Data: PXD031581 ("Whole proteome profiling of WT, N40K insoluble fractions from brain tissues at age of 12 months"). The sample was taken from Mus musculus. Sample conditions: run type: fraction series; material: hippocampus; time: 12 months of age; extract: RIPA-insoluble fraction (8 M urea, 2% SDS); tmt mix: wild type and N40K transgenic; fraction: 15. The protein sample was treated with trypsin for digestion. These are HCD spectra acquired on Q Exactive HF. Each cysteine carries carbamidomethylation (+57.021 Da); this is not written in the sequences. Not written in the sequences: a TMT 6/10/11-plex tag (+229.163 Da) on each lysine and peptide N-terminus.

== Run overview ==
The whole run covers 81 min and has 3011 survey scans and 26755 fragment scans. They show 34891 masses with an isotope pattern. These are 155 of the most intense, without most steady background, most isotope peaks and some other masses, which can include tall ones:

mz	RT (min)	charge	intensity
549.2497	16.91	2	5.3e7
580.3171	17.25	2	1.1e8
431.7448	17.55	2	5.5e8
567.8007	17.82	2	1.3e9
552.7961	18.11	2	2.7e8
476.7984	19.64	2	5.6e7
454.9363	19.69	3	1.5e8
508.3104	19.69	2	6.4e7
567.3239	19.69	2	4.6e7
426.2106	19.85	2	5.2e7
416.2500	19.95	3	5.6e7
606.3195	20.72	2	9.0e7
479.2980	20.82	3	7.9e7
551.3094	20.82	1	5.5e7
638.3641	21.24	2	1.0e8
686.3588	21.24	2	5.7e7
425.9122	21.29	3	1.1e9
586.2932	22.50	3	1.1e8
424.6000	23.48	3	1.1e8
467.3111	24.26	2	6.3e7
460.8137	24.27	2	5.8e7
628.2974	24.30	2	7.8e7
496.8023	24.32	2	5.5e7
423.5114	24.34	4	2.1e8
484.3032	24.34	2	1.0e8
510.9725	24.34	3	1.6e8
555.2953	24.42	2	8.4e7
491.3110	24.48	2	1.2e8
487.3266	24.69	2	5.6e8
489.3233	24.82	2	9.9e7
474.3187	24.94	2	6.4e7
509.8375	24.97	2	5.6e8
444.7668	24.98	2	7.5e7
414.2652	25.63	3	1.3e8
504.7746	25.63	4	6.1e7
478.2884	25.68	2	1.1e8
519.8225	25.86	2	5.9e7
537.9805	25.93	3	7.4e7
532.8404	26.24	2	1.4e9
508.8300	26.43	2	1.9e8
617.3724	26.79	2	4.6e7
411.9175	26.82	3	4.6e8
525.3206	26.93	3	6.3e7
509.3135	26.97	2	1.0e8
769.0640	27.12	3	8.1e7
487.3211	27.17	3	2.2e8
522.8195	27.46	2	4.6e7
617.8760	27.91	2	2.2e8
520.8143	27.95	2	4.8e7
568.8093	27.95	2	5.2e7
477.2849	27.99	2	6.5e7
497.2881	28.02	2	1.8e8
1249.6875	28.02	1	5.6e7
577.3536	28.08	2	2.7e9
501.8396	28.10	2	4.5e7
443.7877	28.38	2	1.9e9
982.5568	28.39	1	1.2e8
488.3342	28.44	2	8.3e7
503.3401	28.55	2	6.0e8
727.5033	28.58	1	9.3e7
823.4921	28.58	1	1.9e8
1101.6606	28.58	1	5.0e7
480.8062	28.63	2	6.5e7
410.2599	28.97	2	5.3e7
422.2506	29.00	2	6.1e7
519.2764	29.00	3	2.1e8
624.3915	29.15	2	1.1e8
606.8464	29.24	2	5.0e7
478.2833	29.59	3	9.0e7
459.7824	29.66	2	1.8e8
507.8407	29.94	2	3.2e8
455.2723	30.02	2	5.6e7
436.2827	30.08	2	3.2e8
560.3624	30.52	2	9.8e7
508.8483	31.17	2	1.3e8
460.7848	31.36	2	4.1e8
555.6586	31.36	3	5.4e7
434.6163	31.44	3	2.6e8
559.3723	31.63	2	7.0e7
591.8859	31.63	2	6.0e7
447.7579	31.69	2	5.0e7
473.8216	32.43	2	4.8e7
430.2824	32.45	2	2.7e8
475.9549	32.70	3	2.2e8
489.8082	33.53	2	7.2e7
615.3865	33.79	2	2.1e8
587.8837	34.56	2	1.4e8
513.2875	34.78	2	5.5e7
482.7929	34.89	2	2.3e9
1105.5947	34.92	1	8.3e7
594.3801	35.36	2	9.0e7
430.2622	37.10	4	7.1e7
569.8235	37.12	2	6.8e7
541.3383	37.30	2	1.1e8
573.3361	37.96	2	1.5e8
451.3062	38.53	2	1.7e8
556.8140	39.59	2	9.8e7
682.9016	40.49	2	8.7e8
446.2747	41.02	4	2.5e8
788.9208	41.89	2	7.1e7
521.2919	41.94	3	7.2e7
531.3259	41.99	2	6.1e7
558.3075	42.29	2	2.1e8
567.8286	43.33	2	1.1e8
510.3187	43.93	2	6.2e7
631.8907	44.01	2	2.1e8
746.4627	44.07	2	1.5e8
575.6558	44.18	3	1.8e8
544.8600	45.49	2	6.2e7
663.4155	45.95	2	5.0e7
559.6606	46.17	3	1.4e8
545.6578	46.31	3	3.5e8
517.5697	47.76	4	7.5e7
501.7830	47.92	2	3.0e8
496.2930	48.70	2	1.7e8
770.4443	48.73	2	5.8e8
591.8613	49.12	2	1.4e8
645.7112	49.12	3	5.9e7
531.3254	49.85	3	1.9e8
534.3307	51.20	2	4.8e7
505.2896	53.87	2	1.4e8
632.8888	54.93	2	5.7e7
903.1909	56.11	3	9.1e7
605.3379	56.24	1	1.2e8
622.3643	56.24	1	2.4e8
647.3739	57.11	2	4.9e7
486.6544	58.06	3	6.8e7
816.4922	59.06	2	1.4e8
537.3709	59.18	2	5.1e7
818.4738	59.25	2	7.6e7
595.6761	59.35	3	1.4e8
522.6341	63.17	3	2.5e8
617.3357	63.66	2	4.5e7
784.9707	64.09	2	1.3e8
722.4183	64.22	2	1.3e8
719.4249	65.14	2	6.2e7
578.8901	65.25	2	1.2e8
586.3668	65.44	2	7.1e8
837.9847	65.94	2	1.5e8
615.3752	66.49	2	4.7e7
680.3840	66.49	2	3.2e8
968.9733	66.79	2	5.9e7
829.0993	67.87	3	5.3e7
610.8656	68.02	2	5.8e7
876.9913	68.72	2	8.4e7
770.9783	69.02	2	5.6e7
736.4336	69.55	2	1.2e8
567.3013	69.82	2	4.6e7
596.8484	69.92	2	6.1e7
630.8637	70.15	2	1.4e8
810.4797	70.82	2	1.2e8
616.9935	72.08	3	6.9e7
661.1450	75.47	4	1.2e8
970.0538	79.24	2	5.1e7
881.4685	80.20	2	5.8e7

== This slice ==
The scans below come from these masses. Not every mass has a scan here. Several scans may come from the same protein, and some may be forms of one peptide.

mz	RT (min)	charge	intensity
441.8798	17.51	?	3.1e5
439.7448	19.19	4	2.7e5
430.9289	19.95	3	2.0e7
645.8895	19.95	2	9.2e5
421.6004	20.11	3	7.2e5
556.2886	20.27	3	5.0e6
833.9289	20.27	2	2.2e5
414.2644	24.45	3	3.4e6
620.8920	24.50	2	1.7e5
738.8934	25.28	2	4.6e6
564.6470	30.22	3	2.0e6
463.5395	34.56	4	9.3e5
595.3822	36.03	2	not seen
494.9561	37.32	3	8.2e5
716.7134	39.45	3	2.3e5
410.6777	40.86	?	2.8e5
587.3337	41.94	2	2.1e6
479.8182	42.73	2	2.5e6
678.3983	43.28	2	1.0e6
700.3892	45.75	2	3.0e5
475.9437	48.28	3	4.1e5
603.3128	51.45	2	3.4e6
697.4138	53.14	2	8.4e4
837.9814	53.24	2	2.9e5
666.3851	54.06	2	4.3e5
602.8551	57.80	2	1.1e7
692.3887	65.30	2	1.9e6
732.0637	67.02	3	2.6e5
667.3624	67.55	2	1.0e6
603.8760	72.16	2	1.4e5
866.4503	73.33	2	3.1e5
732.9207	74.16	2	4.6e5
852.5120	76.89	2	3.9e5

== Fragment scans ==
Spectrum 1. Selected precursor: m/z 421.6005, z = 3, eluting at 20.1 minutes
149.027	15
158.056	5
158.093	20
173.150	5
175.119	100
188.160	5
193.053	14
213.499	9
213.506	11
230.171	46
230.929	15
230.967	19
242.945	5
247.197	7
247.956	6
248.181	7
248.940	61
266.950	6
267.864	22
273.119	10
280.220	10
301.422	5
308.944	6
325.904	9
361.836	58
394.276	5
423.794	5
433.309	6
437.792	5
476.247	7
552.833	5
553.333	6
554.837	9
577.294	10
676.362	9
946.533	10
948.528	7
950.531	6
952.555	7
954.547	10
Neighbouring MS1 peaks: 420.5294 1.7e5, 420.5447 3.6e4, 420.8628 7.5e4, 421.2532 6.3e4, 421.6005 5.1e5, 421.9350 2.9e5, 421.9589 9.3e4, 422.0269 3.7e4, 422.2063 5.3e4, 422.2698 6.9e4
Assigned peaks: y1-NH3 at 158.093, y1 at 175.119, cleaved tag at 230.171, y2-NH3 at 273.119, b3++ at 394.276, b4++ at 437.792, y4 at 476.247, y5 at 577.294, y6 at 676.362
Hits: {"KVTSVDR": "almost certain"}
Source protein: Complex I intermediate-associated protein 30, mitochondrial (Ndufaf1, Q9CWX2)

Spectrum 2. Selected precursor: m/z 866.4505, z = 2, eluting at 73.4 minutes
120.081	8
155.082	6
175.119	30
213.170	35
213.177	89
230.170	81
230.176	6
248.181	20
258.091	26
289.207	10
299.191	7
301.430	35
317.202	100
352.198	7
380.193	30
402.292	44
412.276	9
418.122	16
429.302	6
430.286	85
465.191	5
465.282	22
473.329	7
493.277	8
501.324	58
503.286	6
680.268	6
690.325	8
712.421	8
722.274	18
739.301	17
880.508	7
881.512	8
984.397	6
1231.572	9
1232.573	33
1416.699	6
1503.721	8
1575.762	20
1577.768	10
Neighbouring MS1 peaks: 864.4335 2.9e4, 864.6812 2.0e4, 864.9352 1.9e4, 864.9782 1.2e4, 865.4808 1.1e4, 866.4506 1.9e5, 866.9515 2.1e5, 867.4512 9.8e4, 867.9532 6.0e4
Assigned peaks: Imm-F at 120.081, internal PG at 155.082, y1 at 175.119, cleaved tag at 230.170, internal PC at 258.091, a1 at 289.207, b1 at 317.202, internal PGGPA at 380.193, a2 at 402.292, b2-H2O at 412.276, internal PCC at 418.122, b2 at 430.286, y3-NH3 at 465.191, a3 at 473.329, internal PGGPAL at 493.277, b3 at 501.324, b6 at 712.421, y5-NH3 at 722.274, y5 at 739.301, b8 at 880.508, y11 at 1231.572
Hits: {"SLAPGGPALPCCFR": "almost certain"}
Source protein: Protein phosphatase Slingshot homolog 1 (Ssh1, Q76I79)

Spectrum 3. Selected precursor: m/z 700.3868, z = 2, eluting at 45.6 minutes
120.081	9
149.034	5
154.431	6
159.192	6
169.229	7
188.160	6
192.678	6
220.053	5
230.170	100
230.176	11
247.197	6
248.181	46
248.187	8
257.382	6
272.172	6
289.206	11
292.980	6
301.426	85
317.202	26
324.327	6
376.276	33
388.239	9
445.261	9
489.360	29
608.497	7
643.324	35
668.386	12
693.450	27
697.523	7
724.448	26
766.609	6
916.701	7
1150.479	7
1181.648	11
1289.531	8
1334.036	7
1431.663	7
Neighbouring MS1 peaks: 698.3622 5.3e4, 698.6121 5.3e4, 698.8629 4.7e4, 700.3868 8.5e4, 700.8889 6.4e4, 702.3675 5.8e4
Assigned peaks: Imm-F at 120.081, cleaved tag at 230.170, a1 at 289.206, b1 at 317.202, y1 at 376.276, b2 at 388.239, b3 at 445.261, y2 at 489.360, b5-CH4SO at 643.324, precursor-CH4SO++ at 668.386, y4 at 693.450
Hits: {"SAGM[Oxidation]DGFLK": "almost certain"}
Source protein: MAP7 domain-containing protein 2 (Map7d2, A2AG50)

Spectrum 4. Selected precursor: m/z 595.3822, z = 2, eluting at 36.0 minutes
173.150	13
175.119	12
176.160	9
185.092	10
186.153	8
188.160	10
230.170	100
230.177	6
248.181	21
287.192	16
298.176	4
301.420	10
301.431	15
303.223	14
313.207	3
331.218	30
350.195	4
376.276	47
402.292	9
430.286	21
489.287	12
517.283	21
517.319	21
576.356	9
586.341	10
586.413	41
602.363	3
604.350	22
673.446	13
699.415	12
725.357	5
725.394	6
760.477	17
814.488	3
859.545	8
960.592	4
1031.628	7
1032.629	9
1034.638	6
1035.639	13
Assigned peaks: internal SP at 185.092, cleaved tag at 230.170, internal SPI at 298.176, a1 at 303.223, b1 at 331.218, y1 at 376.276, a2 at 402.292, b2 at 430.286, b3 at 517.319, a4 at 576.356, b4-H2O at 586.341, y3 at 586.413, b4 at 604.350, y4 at 673.446, y5 at 760.477, b6 at 814.488, y6 at 859.545
Hits: {"TVSSPIK": "more likely than not", "TVSSPLK": "less likely"}
Source protein: 480-kDa ankyrinG (Ank3, W6PPR4)

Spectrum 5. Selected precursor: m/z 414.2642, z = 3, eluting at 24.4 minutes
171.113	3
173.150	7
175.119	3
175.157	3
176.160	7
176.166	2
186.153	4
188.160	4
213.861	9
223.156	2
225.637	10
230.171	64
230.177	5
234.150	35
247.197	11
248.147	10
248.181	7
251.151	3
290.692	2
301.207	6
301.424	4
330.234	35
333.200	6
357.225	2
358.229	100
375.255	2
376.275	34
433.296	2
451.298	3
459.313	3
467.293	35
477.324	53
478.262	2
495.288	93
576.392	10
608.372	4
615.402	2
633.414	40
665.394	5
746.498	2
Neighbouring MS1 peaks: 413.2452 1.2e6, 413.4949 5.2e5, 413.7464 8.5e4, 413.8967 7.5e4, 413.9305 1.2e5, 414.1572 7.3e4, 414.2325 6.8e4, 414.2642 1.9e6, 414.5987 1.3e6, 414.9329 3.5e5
Assigned peaks: internal LG at 171.113, internal HL-CO at 223.156, cleaved tag at 230.171, b2++ at 248.147, internal HL at 251.151, a1 at 330.234, b4++ at 333.200, b1 at 358.229, y1 at 376.275, y2-H2O at 459.313, a2 at 467.293, y2 at 477.324, b2-NH3 at 478.262, b2 at 495.288, y3 at 576.392, b3 at 608.372, y4-H2O at 615.402, y4 at 633.414, b4 at 665.394, y5 at 746.498
Hits: {"QHLGVTK": "almost certain"}
Source protein: U3 small nucleolar RNA-associated protein 4 homolog (Utp4, Q8R2N2)

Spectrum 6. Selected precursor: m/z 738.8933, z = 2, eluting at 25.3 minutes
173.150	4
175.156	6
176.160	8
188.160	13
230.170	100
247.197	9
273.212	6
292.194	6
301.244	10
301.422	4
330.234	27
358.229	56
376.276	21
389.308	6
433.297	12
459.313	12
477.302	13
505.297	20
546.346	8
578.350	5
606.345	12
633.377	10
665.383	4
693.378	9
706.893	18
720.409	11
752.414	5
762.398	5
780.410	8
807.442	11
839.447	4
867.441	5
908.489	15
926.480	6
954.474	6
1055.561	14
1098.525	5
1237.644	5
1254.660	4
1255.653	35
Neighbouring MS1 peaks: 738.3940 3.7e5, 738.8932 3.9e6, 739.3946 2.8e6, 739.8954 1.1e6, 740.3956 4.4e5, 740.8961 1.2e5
Assigned peaks: cleaved tag at 230.170, a1 at 330.234, b1 at 358.229, y1 at 376.276, y2-CH4SO at 459.313, a2 at 477.302, b2 at 505.297, y3-CH4SO at 546.346, a3 at 578.350, b3 at 606.345, y4-CH4SO at 633.377, a4 at 665.383, b4 at 693.378, precursor-CH4SO++ at 706.893, y5-CH4SO at 720.409, a5 at 752.414, b5-H2O at 762.398, b5 at 780.410, y6-CH4SO at 807.442, a6 at 839.447, b6 at 867.441, y7-CH4SO at 908.489, a7 at 926.480, b7 at 954.474, y8-CH4SO at 1055.561
Hits: {"QFTSSSSM[Oxidation]K": "almost certain"}
Source protein: Keratin, type I cytoskeletal 14 (KRT14, P02533, Homo sapiens) (or a close relative), a common contaminant

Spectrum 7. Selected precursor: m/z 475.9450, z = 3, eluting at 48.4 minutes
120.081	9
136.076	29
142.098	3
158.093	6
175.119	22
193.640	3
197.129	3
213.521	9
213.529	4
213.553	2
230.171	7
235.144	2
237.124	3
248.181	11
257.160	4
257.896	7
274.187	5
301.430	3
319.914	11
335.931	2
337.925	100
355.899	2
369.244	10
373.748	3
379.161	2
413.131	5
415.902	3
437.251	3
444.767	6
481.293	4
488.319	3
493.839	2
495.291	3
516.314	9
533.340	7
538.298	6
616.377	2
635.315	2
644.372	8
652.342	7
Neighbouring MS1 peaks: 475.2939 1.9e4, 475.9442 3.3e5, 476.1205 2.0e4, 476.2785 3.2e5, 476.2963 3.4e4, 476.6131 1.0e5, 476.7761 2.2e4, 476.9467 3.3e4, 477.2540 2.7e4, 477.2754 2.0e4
Assigned peaks: Imm-F at 120.081, Imm-Y at 136.076, y1-NH3 at 158.093, y1 at 175.119, b1++ at 193.640, cleaved tag at 230.171, y2-NH3 at 257.160, y2 at 274.187, internal NTY at 379.161, y3 at 437.251, b5++ at 444.767, b6++ at 495.291, b2-NH3 at 516.314, b2 at 533.340, y4 at 538.298, y5-NH3 at 635.315, b3-NH3 at 644.372, y5 at 652.342
Hits: {"RFQINTYVR": "almost certain"}
Source protein: Lysosome membrane protein 2 (Scarb2, O35114)

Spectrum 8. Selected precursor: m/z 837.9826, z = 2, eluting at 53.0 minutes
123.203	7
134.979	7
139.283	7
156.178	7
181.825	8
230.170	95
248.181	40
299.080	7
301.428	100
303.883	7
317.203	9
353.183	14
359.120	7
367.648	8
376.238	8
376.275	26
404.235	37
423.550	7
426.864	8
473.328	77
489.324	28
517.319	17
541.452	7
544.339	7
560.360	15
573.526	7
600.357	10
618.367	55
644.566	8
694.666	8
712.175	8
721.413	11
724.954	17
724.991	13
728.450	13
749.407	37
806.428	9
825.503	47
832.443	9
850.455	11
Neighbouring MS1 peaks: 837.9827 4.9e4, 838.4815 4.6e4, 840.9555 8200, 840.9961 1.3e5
Assigned peaks: cleaved tag at 230.170, b1 at 317.203, internal PPAS at 353.183, a2 at 376.238, y1 at 376.275, b2 at 404.235, y2 at 473.328, a3 at 489.324, b3 at 517.319, y3 at 560.360, b4-H2O at 600.357, b4 at 618.367, a5 at 721.413, y5 at 728.450, b5 at 749.407, y6 at 825.503, b6-H2O at 832.443, b6 at 850.455
Hits: {"SSITMTPPASPK": "almost certain"}
Source protein: 480-kDa ankyrinG (Ank3, W6PPR4)

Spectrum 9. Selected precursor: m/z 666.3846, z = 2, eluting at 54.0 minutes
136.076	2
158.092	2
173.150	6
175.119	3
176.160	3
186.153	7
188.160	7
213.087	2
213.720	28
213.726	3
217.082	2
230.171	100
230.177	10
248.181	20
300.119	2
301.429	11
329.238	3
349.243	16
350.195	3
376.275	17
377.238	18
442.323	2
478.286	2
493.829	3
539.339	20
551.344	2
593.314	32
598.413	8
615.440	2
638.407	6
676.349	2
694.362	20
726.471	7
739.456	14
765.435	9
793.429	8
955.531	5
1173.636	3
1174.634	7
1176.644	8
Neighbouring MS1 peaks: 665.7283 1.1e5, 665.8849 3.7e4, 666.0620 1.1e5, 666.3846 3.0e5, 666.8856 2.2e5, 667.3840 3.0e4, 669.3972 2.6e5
Assigned peaks: Imm-Y at 136.076, cleaved tag at 230.171, a1 at 349.243, y1 at 376.275, b1 at 377.238, b2 at 478.286, y2 at 539.339, b3 at 593.314, y3 at 638.407, b4-H2O at 676.349, b4 at 694.362, y4 at 739.456, a5 at 765.435, b5 at 793.429, y6 at 955.531
Hits: {"FTDTVYK": "almost certain"}
Source protein: Centrosomal protein of 44 kDa (Cep44, Q5HZK1)

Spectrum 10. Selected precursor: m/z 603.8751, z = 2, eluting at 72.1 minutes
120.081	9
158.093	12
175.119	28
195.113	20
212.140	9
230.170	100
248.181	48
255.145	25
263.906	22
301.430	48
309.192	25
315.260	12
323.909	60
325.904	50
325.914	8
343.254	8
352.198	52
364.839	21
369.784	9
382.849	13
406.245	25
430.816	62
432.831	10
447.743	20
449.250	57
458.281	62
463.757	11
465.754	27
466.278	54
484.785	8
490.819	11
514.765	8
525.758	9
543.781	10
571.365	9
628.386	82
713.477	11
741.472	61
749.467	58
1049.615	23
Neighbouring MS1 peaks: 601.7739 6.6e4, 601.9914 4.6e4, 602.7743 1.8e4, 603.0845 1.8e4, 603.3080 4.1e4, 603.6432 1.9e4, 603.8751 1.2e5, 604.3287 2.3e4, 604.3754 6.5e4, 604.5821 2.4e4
Assigned peaks: y1-NH3 at 158.093, y1 at 175.119, internal PP at 195.113, cleaved tag at 230.170, y2-NH3 at 255.145, a1 at 315.260, b1 at 343.254, y3-NH3 at 352.198, y4-NH3 at 449.250, b2 at 458.281, y4 at 466.278, b3 at 571.365, b4 at 628.386, a5 at 713.477, b5 at 741.472, y7 at 749.467
Hits: {"IDIGLPPPR": "almost certain"}
Source protein: Large ribosomal subunit protein mL38 (Mrpl38, Q8K2M0)

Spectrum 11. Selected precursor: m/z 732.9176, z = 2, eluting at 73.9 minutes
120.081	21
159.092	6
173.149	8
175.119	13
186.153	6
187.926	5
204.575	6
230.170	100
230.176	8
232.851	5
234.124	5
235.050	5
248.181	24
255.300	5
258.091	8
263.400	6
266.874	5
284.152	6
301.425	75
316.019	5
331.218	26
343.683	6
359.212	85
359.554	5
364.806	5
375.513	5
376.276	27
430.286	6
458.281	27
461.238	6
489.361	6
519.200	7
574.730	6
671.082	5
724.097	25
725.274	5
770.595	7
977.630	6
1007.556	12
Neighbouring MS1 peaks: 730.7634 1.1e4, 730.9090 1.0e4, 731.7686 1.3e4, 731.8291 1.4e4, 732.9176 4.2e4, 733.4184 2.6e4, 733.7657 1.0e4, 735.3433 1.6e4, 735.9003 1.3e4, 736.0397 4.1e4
Assigned peaks: -
Hits: no peptide assigned

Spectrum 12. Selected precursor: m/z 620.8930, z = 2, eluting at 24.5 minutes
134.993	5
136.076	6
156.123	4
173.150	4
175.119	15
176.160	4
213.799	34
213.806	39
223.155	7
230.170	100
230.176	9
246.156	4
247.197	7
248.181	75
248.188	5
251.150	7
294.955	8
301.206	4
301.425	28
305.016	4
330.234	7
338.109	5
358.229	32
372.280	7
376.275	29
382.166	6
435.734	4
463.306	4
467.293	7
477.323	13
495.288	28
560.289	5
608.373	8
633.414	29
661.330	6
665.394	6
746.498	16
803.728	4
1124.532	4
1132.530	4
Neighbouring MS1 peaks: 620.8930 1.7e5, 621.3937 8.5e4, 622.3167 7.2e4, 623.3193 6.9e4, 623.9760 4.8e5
The same neutral mass as scan 5, at another charge and at about the same time. Recurring here: scan 5's b1, b2, b3, b4, y1, y2, y4 and y5.
Assigned peaks: cleaved tag at 230.170, a1 at 330.234, b1 at 358.229, y1 at 376.275, a2 at 467.293, y2 at 477.323, b2 at 495.288, b3 at 608.373, y4 at 633.414, b4 at 665.394, y5 at 746.498
Hits: {"QHLGVTK": "almost certain"}
Source protein: U3 small nucleolar RNA-associated protein 4 homolog (Utp4, Q8R2N2)

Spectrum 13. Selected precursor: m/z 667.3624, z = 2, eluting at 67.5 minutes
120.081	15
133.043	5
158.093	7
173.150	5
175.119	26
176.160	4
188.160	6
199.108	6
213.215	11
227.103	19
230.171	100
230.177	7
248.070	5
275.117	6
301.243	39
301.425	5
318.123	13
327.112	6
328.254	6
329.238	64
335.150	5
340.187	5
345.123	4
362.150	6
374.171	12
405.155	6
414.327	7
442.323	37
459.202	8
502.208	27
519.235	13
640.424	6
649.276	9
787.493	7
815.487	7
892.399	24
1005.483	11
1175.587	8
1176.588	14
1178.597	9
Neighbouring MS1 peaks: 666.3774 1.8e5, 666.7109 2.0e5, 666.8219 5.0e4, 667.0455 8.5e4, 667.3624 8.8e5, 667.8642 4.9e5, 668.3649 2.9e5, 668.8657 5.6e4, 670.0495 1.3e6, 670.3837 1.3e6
Assigned peaks: Imm-F at 120.081, Imm-C(cam) at 133.043, y1-NH3 at 158.093, y1 at 175.119, internal PE-CO at 199.108, internal PE at 227.103, cleaved tag at 230.171, internal SC at 248.070, a1 at 301.243, y2-NH3 at 318.123, internal PSC-H2O at 327.112, b1 at 329.238, y2 at 335.150, internal LPE at 340.187, internal PSC at 345.123, internal PEF at 374.171, y3-NH3 at 405.155, a2 at 414.327, b2 at 442.323, y4-NH3 at 502.208, y4 at 519.235, y5-NH3 at 649.276, a5 at 787.493, b5 at 815.487, y7 at 892.399, y8 at 1005.483
Hits: {"VLPEFPSCR": "almost certain"}
Source protein: Leucine-rich repeat-containing protein 40 (Lrrc40, Q9CRC8)

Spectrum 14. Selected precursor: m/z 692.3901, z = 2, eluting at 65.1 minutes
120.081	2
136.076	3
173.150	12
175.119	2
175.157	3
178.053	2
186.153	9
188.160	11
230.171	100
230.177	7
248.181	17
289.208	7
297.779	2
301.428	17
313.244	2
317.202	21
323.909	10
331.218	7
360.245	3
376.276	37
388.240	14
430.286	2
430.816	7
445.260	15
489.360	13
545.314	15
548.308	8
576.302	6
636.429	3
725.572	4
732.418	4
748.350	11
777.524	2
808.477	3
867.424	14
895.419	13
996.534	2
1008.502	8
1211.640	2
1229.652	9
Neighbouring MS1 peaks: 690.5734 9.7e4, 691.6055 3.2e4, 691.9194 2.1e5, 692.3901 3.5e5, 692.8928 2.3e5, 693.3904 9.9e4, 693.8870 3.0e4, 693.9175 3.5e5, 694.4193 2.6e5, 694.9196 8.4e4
Against scan 3, this peptide measures about 15.99 Da lighter. Recurring here: that scan's b1, b2, b3, y1 and y2.
Assigned peaks: Imm-F at 120.081, cleaved tag at 230.171, a1 at 289.208, b1 at 317.202, a2 at 360.245, y1 at 376.276, b2 at 388.240, b3 at 445.260, y2 at 489.360, a4 at 548.308, b4 at 576.302, y3 at 636.429, b6 at 748.350, y5 at 808.477, a7 at 867.424, b7 at 895.419, y7 at 996.534, b8 at 1008.502
Hits: {"SAGMDGFLK": "almost certain"}
Source protein: MAP7 domain-containing protein 2 (Map7d2, A2AG50)

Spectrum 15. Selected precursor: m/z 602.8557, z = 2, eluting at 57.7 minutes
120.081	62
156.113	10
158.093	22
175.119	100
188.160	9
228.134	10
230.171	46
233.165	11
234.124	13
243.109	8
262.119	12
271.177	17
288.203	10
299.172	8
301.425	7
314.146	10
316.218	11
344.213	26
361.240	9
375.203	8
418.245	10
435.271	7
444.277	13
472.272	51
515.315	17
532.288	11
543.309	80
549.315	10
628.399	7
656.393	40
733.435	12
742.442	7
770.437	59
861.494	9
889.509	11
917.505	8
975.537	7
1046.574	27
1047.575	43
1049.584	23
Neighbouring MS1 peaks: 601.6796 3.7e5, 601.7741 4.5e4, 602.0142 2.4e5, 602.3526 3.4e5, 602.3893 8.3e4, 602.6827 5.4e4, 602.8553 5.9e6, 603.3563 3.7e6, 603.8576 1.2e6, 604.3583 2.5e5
Assigned peaks: Imm-F at 120.081, y1-NH3 at 158.093, y1 at 175.119, internal IN at 228.134, cleaved tag at 230.171, internal NF-CO at 234.124, internal NF at 262.119, y2-NH3 at 271.177, y2 at 288.203, internal AIN at 299.172, a1 at 316.218, b1 at 344.213, internal INF at 375.203, y3-NH3 at 418.245, y3 at 435.271, a2 at 444.277, b2 at 472.272, a3 at 515.315, y4-NH3 at 532.288, b3 at 543.309, y4 at 549.315, a4 at 628.399, b4 at 656.393, y6 at 733.435, a5 at 742.442, b5 at 770.437, y7 at 861.494, a6 at 889.509, b6 at 917.505
Hits: {"NQAINFLR": "almost certain"}
Source protein: Charged multivesicular body protein 1B2 (Chmp1b2, Q9CQD4)

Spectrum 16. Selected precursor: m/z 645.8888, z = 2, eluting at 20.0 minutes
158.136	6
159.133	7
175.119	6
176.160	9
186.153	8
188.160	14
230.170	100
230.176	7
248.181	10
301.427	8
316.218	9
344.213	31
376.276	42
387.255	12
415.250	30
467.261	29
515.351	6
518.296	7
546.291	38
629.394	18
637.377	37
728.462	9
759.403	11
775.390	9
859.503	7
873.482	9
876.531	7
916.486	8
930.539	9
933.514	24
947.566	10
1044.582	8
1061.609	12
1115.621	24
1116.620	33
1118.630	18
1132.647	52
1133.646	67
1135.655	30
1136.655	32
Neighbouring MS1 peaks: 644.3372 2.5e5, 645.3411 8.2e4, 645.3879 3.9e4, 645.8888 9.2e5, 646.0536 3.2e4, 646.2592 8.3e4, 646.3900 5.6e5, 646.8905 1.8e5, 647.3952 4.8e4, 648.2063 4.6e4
Assigned peaks: cleaved tag at 230.170, a1 at 316.218, b1 at 344.213, y1 at 376.276, a2 at 387.255, b2 at 415.250, y2-NH3 at 515.351, a3 at 518.296, b3 at 546.291, y3-NH3 at 629.394, precursor-NH3++ at 637.377, y4-NH3 at 728.462, b5 at 759.403, y5-NH3 at 859.503, y5 at 876.531, y6-NH3 at 930.539, y6 at 947.566
Hits: {"NAMVNRK": "almost certain"}
Source protein: Voltage-dependent calcium channel subunit alpha-2/delta-3 (Cacna2d3, Q9Z1L5)

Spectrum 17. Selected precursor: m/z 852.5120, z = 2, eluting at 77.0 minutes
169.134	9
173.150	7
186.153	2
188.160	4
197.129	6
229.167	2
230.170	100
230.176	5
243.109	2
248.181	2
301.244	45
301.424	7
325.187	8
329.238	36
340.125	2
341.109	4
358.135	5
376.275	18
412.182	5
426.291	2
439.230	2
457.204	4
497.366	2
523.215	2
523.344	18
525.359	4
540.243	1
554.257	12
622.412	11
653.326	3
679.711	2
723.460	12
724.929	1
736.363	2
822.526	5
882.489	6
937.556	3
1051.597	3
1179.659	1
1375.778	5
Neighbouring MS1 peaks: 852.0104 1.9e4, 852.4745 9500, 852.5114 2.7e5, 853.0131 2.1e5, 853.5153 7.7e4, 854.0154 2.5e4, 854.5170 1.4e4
Assigned peaks: internal PV-CO at 169.134, internal PV at 197.129, cleaved tag at 230.170, internal QN at 243.109, a1 at 301.244, internal PVQ at 325.187, b1 at 329.238, internal QND at 358.135, y1 at 376.275, b2 at 426.291, internal PVQN at 439.230, internal VQND at 457.204, a3 at 497.366, y2 at 523.344, b3 at 525.359, internal PVQND at 554.257, y3 at 622.412, internal PVQNDV at 653.326, y4 at 723.460, y5 at 822.526, b6 at 882.489, y6 at 937.556, y7 at 1051.597, y8 at 1179.659, y10 at 1375.778
Hits: {"VPVQNDVTVFK": "almost certain"}
Source protein: 480-kDa ankyrinG (Ank3, W6PPR4)

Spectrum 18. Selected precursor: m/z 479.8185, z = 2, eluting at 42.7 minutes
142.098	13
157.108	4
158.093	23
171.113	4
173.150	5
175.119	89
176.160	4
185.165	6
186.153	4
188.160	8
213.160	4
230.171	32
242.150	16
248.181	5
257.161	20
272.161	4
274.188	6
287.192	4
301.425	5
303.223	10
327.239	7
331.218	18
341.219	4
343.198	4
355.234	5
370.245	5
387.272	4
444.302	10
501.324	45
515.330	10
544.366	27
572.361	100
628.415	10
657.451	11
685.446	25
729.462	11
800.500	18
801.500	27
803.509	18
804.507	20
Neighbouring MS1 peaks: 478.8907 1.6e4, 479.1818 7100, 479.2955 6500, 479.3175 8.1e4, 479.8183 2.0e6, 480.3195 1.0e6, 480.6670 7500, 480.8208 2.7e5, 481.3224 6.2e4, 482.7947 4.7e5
Assigned peaks: y1-H2O at 157.108, y1-NH3 at 158.093, internal LG at 171.113, y1 at 175.119, internal IV-CO at 185.165, internal IV at 213.160, cleaved tag at 230.171, internal LGA at 242.150, y2-NH3 at 257.161, y2 at 274.188, a1 at 303.223, b1 at 331.218, internal GAIV at 341.219, internal LGAI at 355.234, y3-NH3 at 370.245, y3 at 387.272, b2 at 444.302, b3 at 501.324, y5 at 515.330, a4 at 544.366, b4 at 572.361, y6 at 628.415, a5 at 657.451, b5 at 685.446
Hits: {"TLGAIVR": "almost certain"}
Source protein: Peroxisomal multifunctional enzyme type 2 (Hsd17b4, P51660)

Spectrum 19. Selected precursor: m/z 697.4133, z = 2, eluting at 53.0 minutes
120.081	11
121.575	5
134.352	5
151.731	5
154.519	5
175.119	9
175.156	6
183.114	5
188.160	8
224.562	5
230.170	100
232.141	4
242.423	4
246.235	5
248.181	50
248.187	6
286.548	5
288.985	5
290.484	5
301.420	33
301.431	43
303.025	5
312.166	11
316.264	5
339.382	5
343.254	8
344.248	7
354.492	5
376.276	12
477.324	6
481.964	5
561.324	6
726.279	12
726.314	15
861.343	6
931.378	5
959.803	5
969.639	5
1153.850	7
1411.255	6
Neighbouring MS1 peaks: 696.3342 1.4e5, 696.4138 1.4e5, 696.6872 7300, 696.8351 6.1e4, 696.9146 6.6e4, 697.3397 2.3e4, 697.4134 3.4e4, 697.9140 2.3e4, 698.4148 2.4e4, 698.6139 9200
Assigned peaks: -
Hits: unassigned

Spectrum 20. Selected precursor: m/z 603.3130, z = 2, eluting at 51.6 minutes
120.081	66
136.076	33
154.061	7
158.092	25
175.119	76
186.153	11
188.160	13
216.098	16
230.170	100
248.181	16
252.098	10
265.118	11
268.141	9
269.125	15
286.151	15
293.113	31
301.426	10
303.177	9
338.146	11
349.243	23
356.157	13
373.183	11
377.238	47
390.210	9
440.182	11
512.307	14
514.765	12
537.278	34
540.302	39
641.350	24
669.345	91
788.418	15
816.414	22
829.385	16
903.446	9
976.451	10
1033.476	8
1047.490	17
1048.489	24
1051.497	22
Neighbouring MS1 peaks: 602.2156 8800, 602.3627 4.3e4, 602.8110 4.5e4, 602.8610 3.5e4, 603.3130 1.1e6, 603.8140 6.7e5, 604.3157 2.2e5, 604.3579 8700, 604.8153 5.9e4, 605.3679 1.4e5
Assigned peaks: Imm-F at 120.081, Imm-Y at 136.076, y1-NH3 at 158.092, y1 at 175.119, internal SQ at 216.098, cleaved tag at 230.170, internal YE-CO at 265.118, y2-NH3 at 286.151, internal YE at 293.113, y2 at 303.177, a1 at 349.243, y3-NH3 at 373.183, b1 at 377.238, y3 at 390.210, internal YEF at 440.182, a2 at 512.307, y4 at 537.278, b2 at 540.302, a3 at 641.350, b3 at 669.345, a4 at 788.418, b4 at 816.414, y6 at 829.385, b5 at 903.446
Hits: {"FYEFSQR": "almost certain"}
Source protein: CYFIP-related Rac1 interactor B (Cyrib, Q921M7)

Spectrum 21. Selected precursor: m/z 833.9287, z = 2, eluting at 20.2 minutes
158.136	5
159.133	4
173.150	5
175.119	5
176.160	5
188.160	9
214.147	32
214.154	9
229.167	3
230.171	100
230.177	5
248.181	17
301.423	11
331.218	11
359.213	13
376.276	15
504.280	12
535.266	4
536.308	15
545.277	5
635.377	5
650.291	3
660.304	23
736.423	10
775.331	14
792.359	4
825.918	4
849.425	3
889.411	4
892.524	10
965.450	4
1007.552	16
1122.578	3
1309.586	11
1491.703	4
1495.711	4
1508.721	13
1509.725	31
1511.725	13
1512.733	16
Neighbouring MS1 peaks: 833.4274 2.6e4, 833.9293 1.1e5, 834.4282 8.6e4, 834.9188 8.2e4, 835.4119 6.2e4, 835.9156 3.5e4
Assigned peaks: cleaved tag at 230.171, a1 at 331.218, b1 at 359.213, y1 at 376.276, y6++ at 504.280, y2 at 536.308, b3 at 545.277, y3 at 635.377, b4 at 660.304, y4 at 736.423, b5 at 775.331, y5 at 892.524, y6 at 1007.552, y7 at 1122.578
Hits: {"EGEDDRTVCK": "almost certain"}
Source protein: Clusterin (Clu, Q06890)

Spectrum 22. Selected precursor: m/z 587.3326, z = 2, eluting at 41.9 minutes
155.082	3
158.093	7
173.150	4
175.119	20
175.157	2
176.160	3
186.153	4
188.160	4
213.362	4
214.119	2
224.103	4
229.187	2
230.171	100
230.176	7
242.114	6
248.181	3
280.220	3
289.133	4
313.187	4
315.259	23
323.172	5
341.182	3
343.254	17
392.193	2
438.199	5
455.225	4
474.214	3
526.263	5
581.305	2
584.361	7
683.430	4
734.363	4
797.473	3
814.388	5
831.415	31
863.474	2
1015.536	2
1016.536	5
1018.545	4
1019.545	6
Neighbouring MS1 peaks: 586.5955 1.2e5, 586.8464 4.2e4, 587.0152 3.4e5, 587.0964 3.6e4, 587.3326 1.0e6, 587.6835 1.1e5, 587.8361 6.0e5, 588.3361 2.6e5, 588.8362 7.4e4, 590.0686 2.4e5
Assigned peaks: y1-NH3 at 158.093, y1 at 175.119, internal PGS-H2O at 224.103, cleaved tag at 230.171, internal PGS at 242.114, y2-NH3 at 289.133, a1 at 315.259, internal PGSV at 341.182, b1 at 343.254, internal PGSVN at 455.225, y4-NH3 at 474.214, internal PGSVNA at 526.263, b4 at 584.361, b5 at 683.430, y7 at 734.363, b6 at 797.473, y8-NH3 at 814.388, y8 at 831.415
Hits: {"IPGSVNAMR": "highly likely"}
Source protein: CLIP-associating protein 1 (Clasp1, Q80TV8)

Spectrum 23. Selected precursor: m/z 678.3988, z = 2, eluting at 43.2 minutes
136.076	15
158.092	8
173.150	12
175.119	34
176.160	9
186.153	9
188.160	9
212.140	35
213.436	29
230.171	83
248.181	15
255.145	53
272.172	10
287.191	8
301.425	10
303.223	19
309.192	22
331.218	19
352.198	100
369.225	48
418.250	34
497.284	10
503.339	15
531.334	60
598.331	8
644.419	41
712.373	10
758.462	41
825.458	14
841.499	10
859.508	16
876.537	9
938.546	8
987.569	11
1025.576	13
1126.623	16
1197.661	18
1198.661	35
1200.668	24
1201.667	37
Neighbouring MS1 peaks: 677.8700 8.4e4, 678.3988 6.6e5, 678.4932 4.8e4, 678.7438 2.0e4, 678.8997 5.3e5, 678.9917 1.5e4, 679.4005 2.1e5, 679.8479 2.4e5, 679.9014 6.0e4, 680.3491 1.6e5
Assigned peaks: y1-NH3 at 158.092, y1 at 175.119, cleaved tag at 230.171, y2-NH3 at 255.145, y2 at 272.172, a1 at 303.223, b1 at 331.218, y3-NH3 at 352.198, y3 at 369.225, b2 at 418.250, y4 at 497.284, a3 at 503.339, b3 at 531.334, y5 at 598.331, b4 at 644.419, y6 at 712.373, b5 at 758.462, y7 at 825.458, b6-H2O at 841.499, b6 at 859.508, y8 at 938.546, b7 at 987.569, y9 at 1025.576
Hits: {"TSLLNTQPPR": "almost certain"}
Source protein: CLIP-associating protein 1 (Clasp1, Q80TV8)

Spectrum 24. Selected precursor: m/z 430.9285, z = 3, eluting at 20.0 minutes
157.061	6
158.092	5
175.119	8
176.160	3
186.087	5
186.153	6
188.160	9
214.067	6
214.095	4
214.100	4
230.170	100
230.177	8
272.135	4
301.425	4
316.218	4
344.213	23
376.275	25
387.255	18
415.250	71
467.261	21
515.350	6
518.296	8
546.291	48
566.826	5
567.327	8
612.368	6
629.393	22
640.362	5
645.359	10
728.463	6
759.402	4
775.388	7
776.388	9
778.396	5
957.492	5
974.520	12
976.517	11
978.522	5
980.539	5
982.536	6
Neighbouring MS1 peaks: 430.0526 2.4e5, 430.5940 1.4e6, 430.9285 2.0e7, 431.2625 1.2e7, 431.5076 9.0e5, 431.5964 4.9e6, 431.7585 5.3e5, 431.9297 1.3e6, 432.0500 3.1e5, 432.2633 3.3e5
The same neutral mass as scan 16, at another charge and at about the same time. The peaks in common include scan 16's b1, b2, b3, b5 and y1.
Assigned peaks: cleaved tag at 230.170, a1 at 316.218, b1 at 344.213, y1 at 376.275, a2 at 387.255, b2 at 415.250, y2-NH3 at 515.350, a3 at 518.296, b3 at 546.291, y3-NH3 at 629.393, b4 at 645.359, y4-NH3 at 728.463, b5 at 759.402
Hits: {"NAMVNRK": "almost certain"}
Source protein: Voltage-dependent calcium channel subunit alpha-2/delta-3 (Cacna2d3, Q9Z1L5)

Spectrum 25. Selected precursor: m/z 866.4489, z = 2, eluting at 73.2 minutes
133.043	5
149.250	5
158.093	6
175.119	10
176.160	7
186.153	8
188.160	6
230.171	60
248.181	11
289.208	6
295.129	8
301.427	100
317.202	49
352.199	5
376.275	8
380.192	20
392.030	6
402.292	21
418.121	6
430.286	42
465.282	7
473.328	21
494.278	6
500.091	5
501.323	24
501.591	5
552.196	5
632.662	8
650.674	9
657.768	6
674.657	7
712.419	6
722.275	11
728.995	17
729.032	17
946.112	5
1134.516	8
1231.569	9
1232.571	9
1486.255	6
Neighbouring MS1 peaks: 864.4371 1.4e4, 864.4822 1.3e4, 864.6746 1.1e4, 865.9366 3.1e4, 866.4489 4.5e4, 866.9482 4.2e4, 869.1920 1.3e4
The same precursor as scan 2 and at about the same time. Shared peaks include scan 2's b1, b2, b3, b6, y1 and y11.
Assigned peaks: Imm-C(cam) at 133.043, y1-NH3 at 158.093, y1 at 175.119, cleaved tag at 230.171, a1 at 289.208, b1 at 317.202, internal PGGPA at 380.192, a2 at 402.292, internal PCC at 418.121, b2 at 430.286, a3 at 473.328, b3 at 501.323, b6 at 712.419, y5-NH3 at 722.275, y10 at 1134.516, y11 at 1231.569, y11 M+1 at 1232.571
Hits: {"SLAPGGPALPCCFR": "highly likely"}
Source protein: Protein phosphatase Slingshot homolog 1 (Ssh1, Q76I79)

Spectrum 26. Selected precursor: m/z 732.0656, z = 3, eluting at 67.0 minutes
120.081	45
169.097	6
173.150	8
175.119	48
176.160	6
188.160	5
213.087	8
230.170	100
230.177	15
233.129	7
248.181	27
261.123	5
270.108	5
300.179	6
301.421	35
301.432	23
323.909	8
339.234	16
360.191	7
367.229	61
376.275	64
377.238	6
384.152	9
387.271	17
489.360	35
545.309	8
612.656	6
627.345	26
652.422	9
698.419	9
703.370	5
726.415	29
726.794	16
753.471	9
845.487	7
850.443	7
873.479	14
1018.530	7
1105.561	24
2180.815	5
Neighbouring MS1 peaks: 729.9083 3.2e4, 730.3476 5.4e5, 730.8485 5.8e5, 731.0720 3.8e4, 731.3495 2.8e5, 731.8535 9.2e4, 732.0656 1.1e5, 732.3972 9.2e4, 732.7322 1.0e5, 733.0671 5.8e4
Assigned peaks: Imm-F at 120.081, internal PD at 213.087, cleaved tag at 230.170, internal PY-CO at 233.129, internal PY at 261.123, internal PDG at 270.108, a1 at 339.234, internal PYV at 360.191, b1 at 367.229, y1 at 376.275, y4++ at 377.238, internal PDGN at 384.152, y2 at 489.360, b3 at 627.345, y3 at 652.422, a4 at 698.419, b4 at 726.415, y4 at 753.471, a5 at 845.487, b5 at 873.479
Hits: {"HPYVFPDGNANTYIK": "almost certain"}
Source protein: Polypeptide N-acetylgalactosaminyltransferase 14 (Galnt14, Q8BVG5)

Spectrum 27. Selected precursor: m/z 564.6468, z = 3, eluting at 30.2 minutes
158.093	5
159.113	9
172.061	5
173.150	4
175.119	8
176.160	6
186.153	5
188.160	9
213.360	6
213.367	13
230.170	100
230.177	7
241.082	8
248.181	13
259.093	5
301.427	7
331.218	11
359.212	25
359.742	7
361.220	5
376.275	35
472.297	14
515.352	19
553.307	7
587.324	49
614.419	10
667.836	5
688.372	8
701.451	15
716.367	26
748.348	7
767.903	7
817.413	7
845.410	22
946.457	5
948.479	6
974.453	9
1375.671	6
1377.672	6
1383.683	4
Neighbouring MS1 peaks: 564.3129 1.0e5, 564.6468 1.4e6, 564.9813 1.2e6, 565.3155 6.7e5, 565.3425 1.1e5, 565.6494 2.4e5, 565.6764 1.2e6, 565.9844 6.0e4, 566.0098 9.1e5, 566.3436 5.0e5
Assigned peaks: cleaved tag at 230.170, internal EE-H2O at 241.082, internal EE at 259.093, a1 at 331.218, b1 at 359.212, y4++ at 359.742, y1 at 376.275, b2 at 472.297, y2-NH3 at 515.352, y7++ at 553.307, b3 at 587.324, y3-NH3 at 614.419, a4 at 688.372, y4-NH3 at 701.451, b4 at 716.367, a5 at 817.413, b5 at 845.410, a6 at 946.457, b6 at 974.453
Hits: {"ELDEEESVRK": "almost certain"}
Source protein: KIF-binding protein (Kifbp, Q6ZPU9)

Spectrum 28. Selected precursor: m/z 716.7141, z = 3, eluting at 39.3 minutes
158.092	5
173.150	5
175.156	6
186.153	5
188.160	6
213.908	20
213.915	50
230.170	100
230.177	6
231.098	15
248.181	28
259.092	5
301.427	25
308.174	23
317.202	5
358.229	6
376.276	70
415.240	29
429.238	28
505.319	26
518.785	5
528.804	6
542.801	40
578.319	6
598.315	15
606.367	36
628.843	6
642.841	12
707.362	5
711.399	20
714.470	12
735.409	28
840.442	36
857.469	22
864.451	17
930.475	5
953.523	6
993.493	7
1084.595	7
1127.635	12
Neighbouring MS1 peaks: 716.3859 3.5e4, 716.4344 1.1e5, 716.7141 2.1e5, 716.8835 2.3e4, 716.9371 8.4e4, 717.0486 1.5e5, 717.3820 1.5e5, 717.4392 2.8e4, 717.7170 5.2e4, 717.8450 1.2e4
Assigned peaks: cleaved tag at 230.170, internal ET at 231.098, internal EE at 259.092, b3++ at 308.174, y1 at 376.276, b5++ at 429.238, y2 at 505.319, b7++ at 542.801, b8++ at 578.319, b3-NH3 at 598.315, y3 at 606.367, b9++ at 642.841, b10++ at 707.362, b4-NH3 at 711.399, y4 at 735.409, b5-NH3 at 840.442, b5 at 857.469, y5 at 864.451, b6-NH3 at 953.523, y6 at 993.493, b7 at 1084.595
Hits: {"NRDLEINAEEETEK": "almost certain"}
Source protein: 480-kDa ankyrinG (Ank3, W6PPR4)

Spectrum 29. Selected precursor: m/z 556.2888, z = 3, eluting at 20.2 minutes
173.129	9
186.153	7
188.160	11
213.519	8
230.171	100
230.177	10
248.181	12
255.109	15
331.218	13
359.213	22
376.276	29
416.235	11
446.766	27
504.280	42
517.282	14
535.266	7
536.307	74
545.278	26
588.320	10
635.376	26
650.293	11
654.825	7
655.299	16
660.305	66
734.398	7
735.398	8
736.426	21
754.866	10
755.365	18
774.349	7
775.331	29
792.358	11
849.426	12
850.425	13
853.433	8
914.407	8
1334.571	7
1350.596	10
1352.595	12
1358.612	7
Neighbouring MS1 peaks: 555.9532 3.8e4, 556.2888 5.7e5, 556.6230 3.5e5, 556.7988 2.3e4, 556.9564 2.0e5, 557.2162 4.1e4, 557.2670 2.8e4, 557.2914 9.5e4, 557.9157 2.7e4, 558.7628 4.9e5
Same neutral mass as scan 21, at another charge and at about the same time. The peaks in common include scan 21's b3, b4, b5, y1, y2, y3, y4 and y6++.
Assigned peaks: cleaved tag at 230.171, a1 at 331.218, b1 at 359.213, y1 at 376.276, b2 at 416.235, y5++ at 446.766, y6++ at 504.280, a3 at 517.282, y2 at 536.307, b3 at 545.278, y3 at 635.376, y9++ at 654.825, b4 at 660.305, y4 at 736.426, b5 at 775.331, b6-NH3 at 914.407
Hits: {"EGEDDRTVCK": "almost certain"}
Source protein: Clusterin (Clu, Q06890)

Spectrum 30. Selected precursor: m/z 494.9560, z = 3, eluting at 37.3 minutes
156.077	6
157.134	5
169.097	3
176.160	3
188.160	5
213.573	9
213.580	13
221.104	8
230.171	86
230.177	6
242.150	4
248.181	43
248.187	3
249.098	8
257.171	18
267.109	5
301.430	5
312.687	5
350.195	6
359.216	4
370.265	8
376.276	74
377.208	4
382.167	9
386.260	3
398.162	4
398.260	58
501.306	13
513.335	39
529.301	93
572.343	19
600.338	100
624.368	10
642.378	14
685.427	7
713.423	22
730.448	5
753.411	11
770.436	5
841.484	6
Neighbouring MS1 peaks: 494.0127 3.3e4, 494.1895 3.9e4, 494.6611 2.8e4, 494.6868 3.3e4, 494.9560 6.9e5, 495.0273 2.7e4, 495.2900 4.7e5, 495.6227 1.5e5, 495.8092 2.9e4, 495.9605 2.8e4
Assigned peaks: cleaved tag at 230.171, internal LQ at 242.150, internal EH-H2O at 249.098, y2++ at 257.171, internal EH at 267.109, y3-H2O++ at 312.687, a2 at 370.265, y1 at 376.276, y4-NH3++ at 377.208, b2 at 398.260, a3 at 501.306, y2 at 513.335, b3 at 529.301, a4 at 572.343, b4 at 600.338, y3-H2O at 624.368, y3 at 642.378, a5 at 685.427, b5 at 713.423, y4-NH3 at 753.411, y4 at 770.436, b6 at 841.484
Hits: {"PAMALQEHK": "almost certain"}
Source protein: 480-kDa ankyrinG (Ank3, W6PPR4)

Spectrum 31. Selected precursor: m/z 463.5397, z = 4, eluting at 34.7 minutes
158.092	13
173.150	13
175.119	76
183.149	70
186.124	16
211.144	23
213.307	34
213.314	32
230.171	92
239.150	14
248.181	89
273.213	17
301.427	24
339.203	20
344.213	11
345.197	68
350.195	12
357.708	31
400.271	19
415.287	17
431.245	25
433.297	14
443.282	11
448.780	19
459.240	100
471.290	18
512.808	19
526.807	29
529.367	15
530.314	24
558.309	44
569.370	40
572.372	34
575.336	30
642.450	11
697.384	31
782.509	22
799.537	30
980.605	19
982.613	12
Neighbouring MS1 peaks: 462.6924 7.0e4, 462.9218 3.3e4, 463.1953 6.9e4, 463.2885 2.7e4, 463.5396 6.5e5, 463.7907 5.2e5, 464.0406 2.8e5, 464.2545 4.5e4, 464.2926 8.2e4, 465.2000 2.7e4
Assigned peaks: y1-NH3 at 158.092, y1 at 175.119, internal PL-CO at 183.149, internal PL at 211.144, cleaved tag at 230.171, internal PLQ at 339.203, b1 at 345.197, b4++ at 357.708, y5++ at 400.271, internal GK at 415.287, a2 at 431.245, b2 at 459.240, b7++ at 526.807, a3 at 530.314, b3 at 558.309, y8++ at 569.370, y3-NH3 at 572.372, b8++ at 575.336, b4-NH3 at 697.384, y5-NH3 at 782.509, y5 at 799.537
Hits: {"DNVRPLQPLGKR": "almost certain"}
Source protein: Carbonic anhydrase 4 (Ca4, Q64444)

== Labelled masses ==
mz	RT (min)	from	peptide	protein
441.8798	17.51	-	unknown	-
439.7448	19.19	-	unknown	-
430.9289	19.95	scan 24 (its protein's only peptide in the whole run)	NAMVNRK	Cacna2d3 (rests on one peptide)
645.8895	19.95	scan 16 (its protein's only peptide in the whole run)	NAMVNRK	Cacna2d3 (rests on one peptide)
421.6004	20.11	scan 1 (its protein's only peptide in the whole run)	KVTSVDR	Ndufaf1 (rests on one peptide)
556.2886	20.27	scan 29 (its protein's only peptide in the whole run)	EGEDDRTVCK	Clu (rests on one peptide)
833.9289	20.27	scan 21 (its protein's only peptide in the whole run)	EGEDDRTVCK	Clu (rests on one peptide)
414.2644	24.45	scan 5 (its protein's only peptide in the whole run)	QHLGVTK	Utp4 (rests on one peptide)
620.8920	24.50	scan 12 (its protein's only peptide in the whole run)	QHLGVTK	Utp4 (rests on one peptide)
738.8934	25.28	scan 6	QFTSSSSM[Oxidation]K	KRT14 of Homo sapiens (or a close relative), a contaminant
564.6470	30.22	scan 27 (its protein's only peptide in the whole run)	ELDEEESVRK	Kifbp (rests on one peptide)
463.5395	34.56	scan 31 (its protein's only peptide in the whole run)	DNVRPLQPLGKR	Ca4 (rests on one peptide)
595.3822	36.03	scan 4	TVSSPIK (I or L uncertain)	Ank3
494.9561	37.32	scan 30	PAMALQEHK	Ank3
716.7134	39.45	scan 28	NRDLEINAEEETEK	Ank3
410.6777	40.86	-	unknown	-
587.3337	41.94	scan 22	IPGSVNAMR	Clasp1
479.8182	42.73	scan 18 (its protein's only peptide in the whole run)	TLGAIVR	Hsd17b4 (rests on one peptide)
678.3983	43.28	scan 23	TSLLNTQPPR	Clasp1
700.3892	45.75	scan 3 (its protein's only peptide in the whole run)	SAGM[Oxidation]DGFLK	Map7d2 (rests on one peptide)
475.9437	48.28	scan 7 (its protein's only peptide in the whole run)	RFQINTYVR	Scarb2 (rests on one peptide)
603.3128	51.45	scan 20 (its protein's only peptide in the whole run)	FYEFSQR	Cyrib (rests on one peptide)
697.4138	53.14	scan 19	unknown	-
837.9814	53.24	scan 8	SSITMTPPASPK	Ank3
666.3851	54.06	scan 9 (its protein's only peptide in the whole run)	FTDTVYK	Cep44 (rests on one peptide)
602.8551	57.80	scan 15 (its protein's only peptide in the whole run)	NQAINFLR	Chmp1b2 (rests on one peptide)
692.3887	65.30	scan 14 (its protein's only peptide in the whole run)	SAGMDGFLK	Map7d2 (rests on one peptide)
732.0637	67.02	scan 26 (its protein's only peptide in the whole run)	HPYVFPDGNANTYIK	Galnt14 (rests on one peptide)
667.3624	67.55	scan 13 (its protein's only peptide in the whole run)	VLPEFPSCR	Lrrc40 (rests on one peptide)
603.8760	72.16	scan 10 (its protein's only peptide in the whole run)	IDIGLPPPR	Mrpl38 (rests on one peptide)
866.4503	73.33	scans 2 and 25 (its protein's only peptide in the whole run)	SLAPGGPALPCCFR	Ssh1 (rests on one peptide)
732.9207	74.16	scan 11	unknown	-
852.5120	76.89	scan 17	VPVQNDVTVFK	Ank3

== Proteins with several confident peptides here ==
- Scans 4, 8, 17, 28 and 30: 5 peptides of 480-kDa ankyrinG (Ank3, W6PPR4). These scans cover residues 11-24, 1575-1581, 1636-1647, 2060-2068 and 2769-2779 of its 4332 residues.
- Scans 22 and 23: 2 peptides of CLIP-associating protein 1 (Clasp1, Q80TV8). These scans cover residues 781-789 and 1242-1251 of its 1535 residues.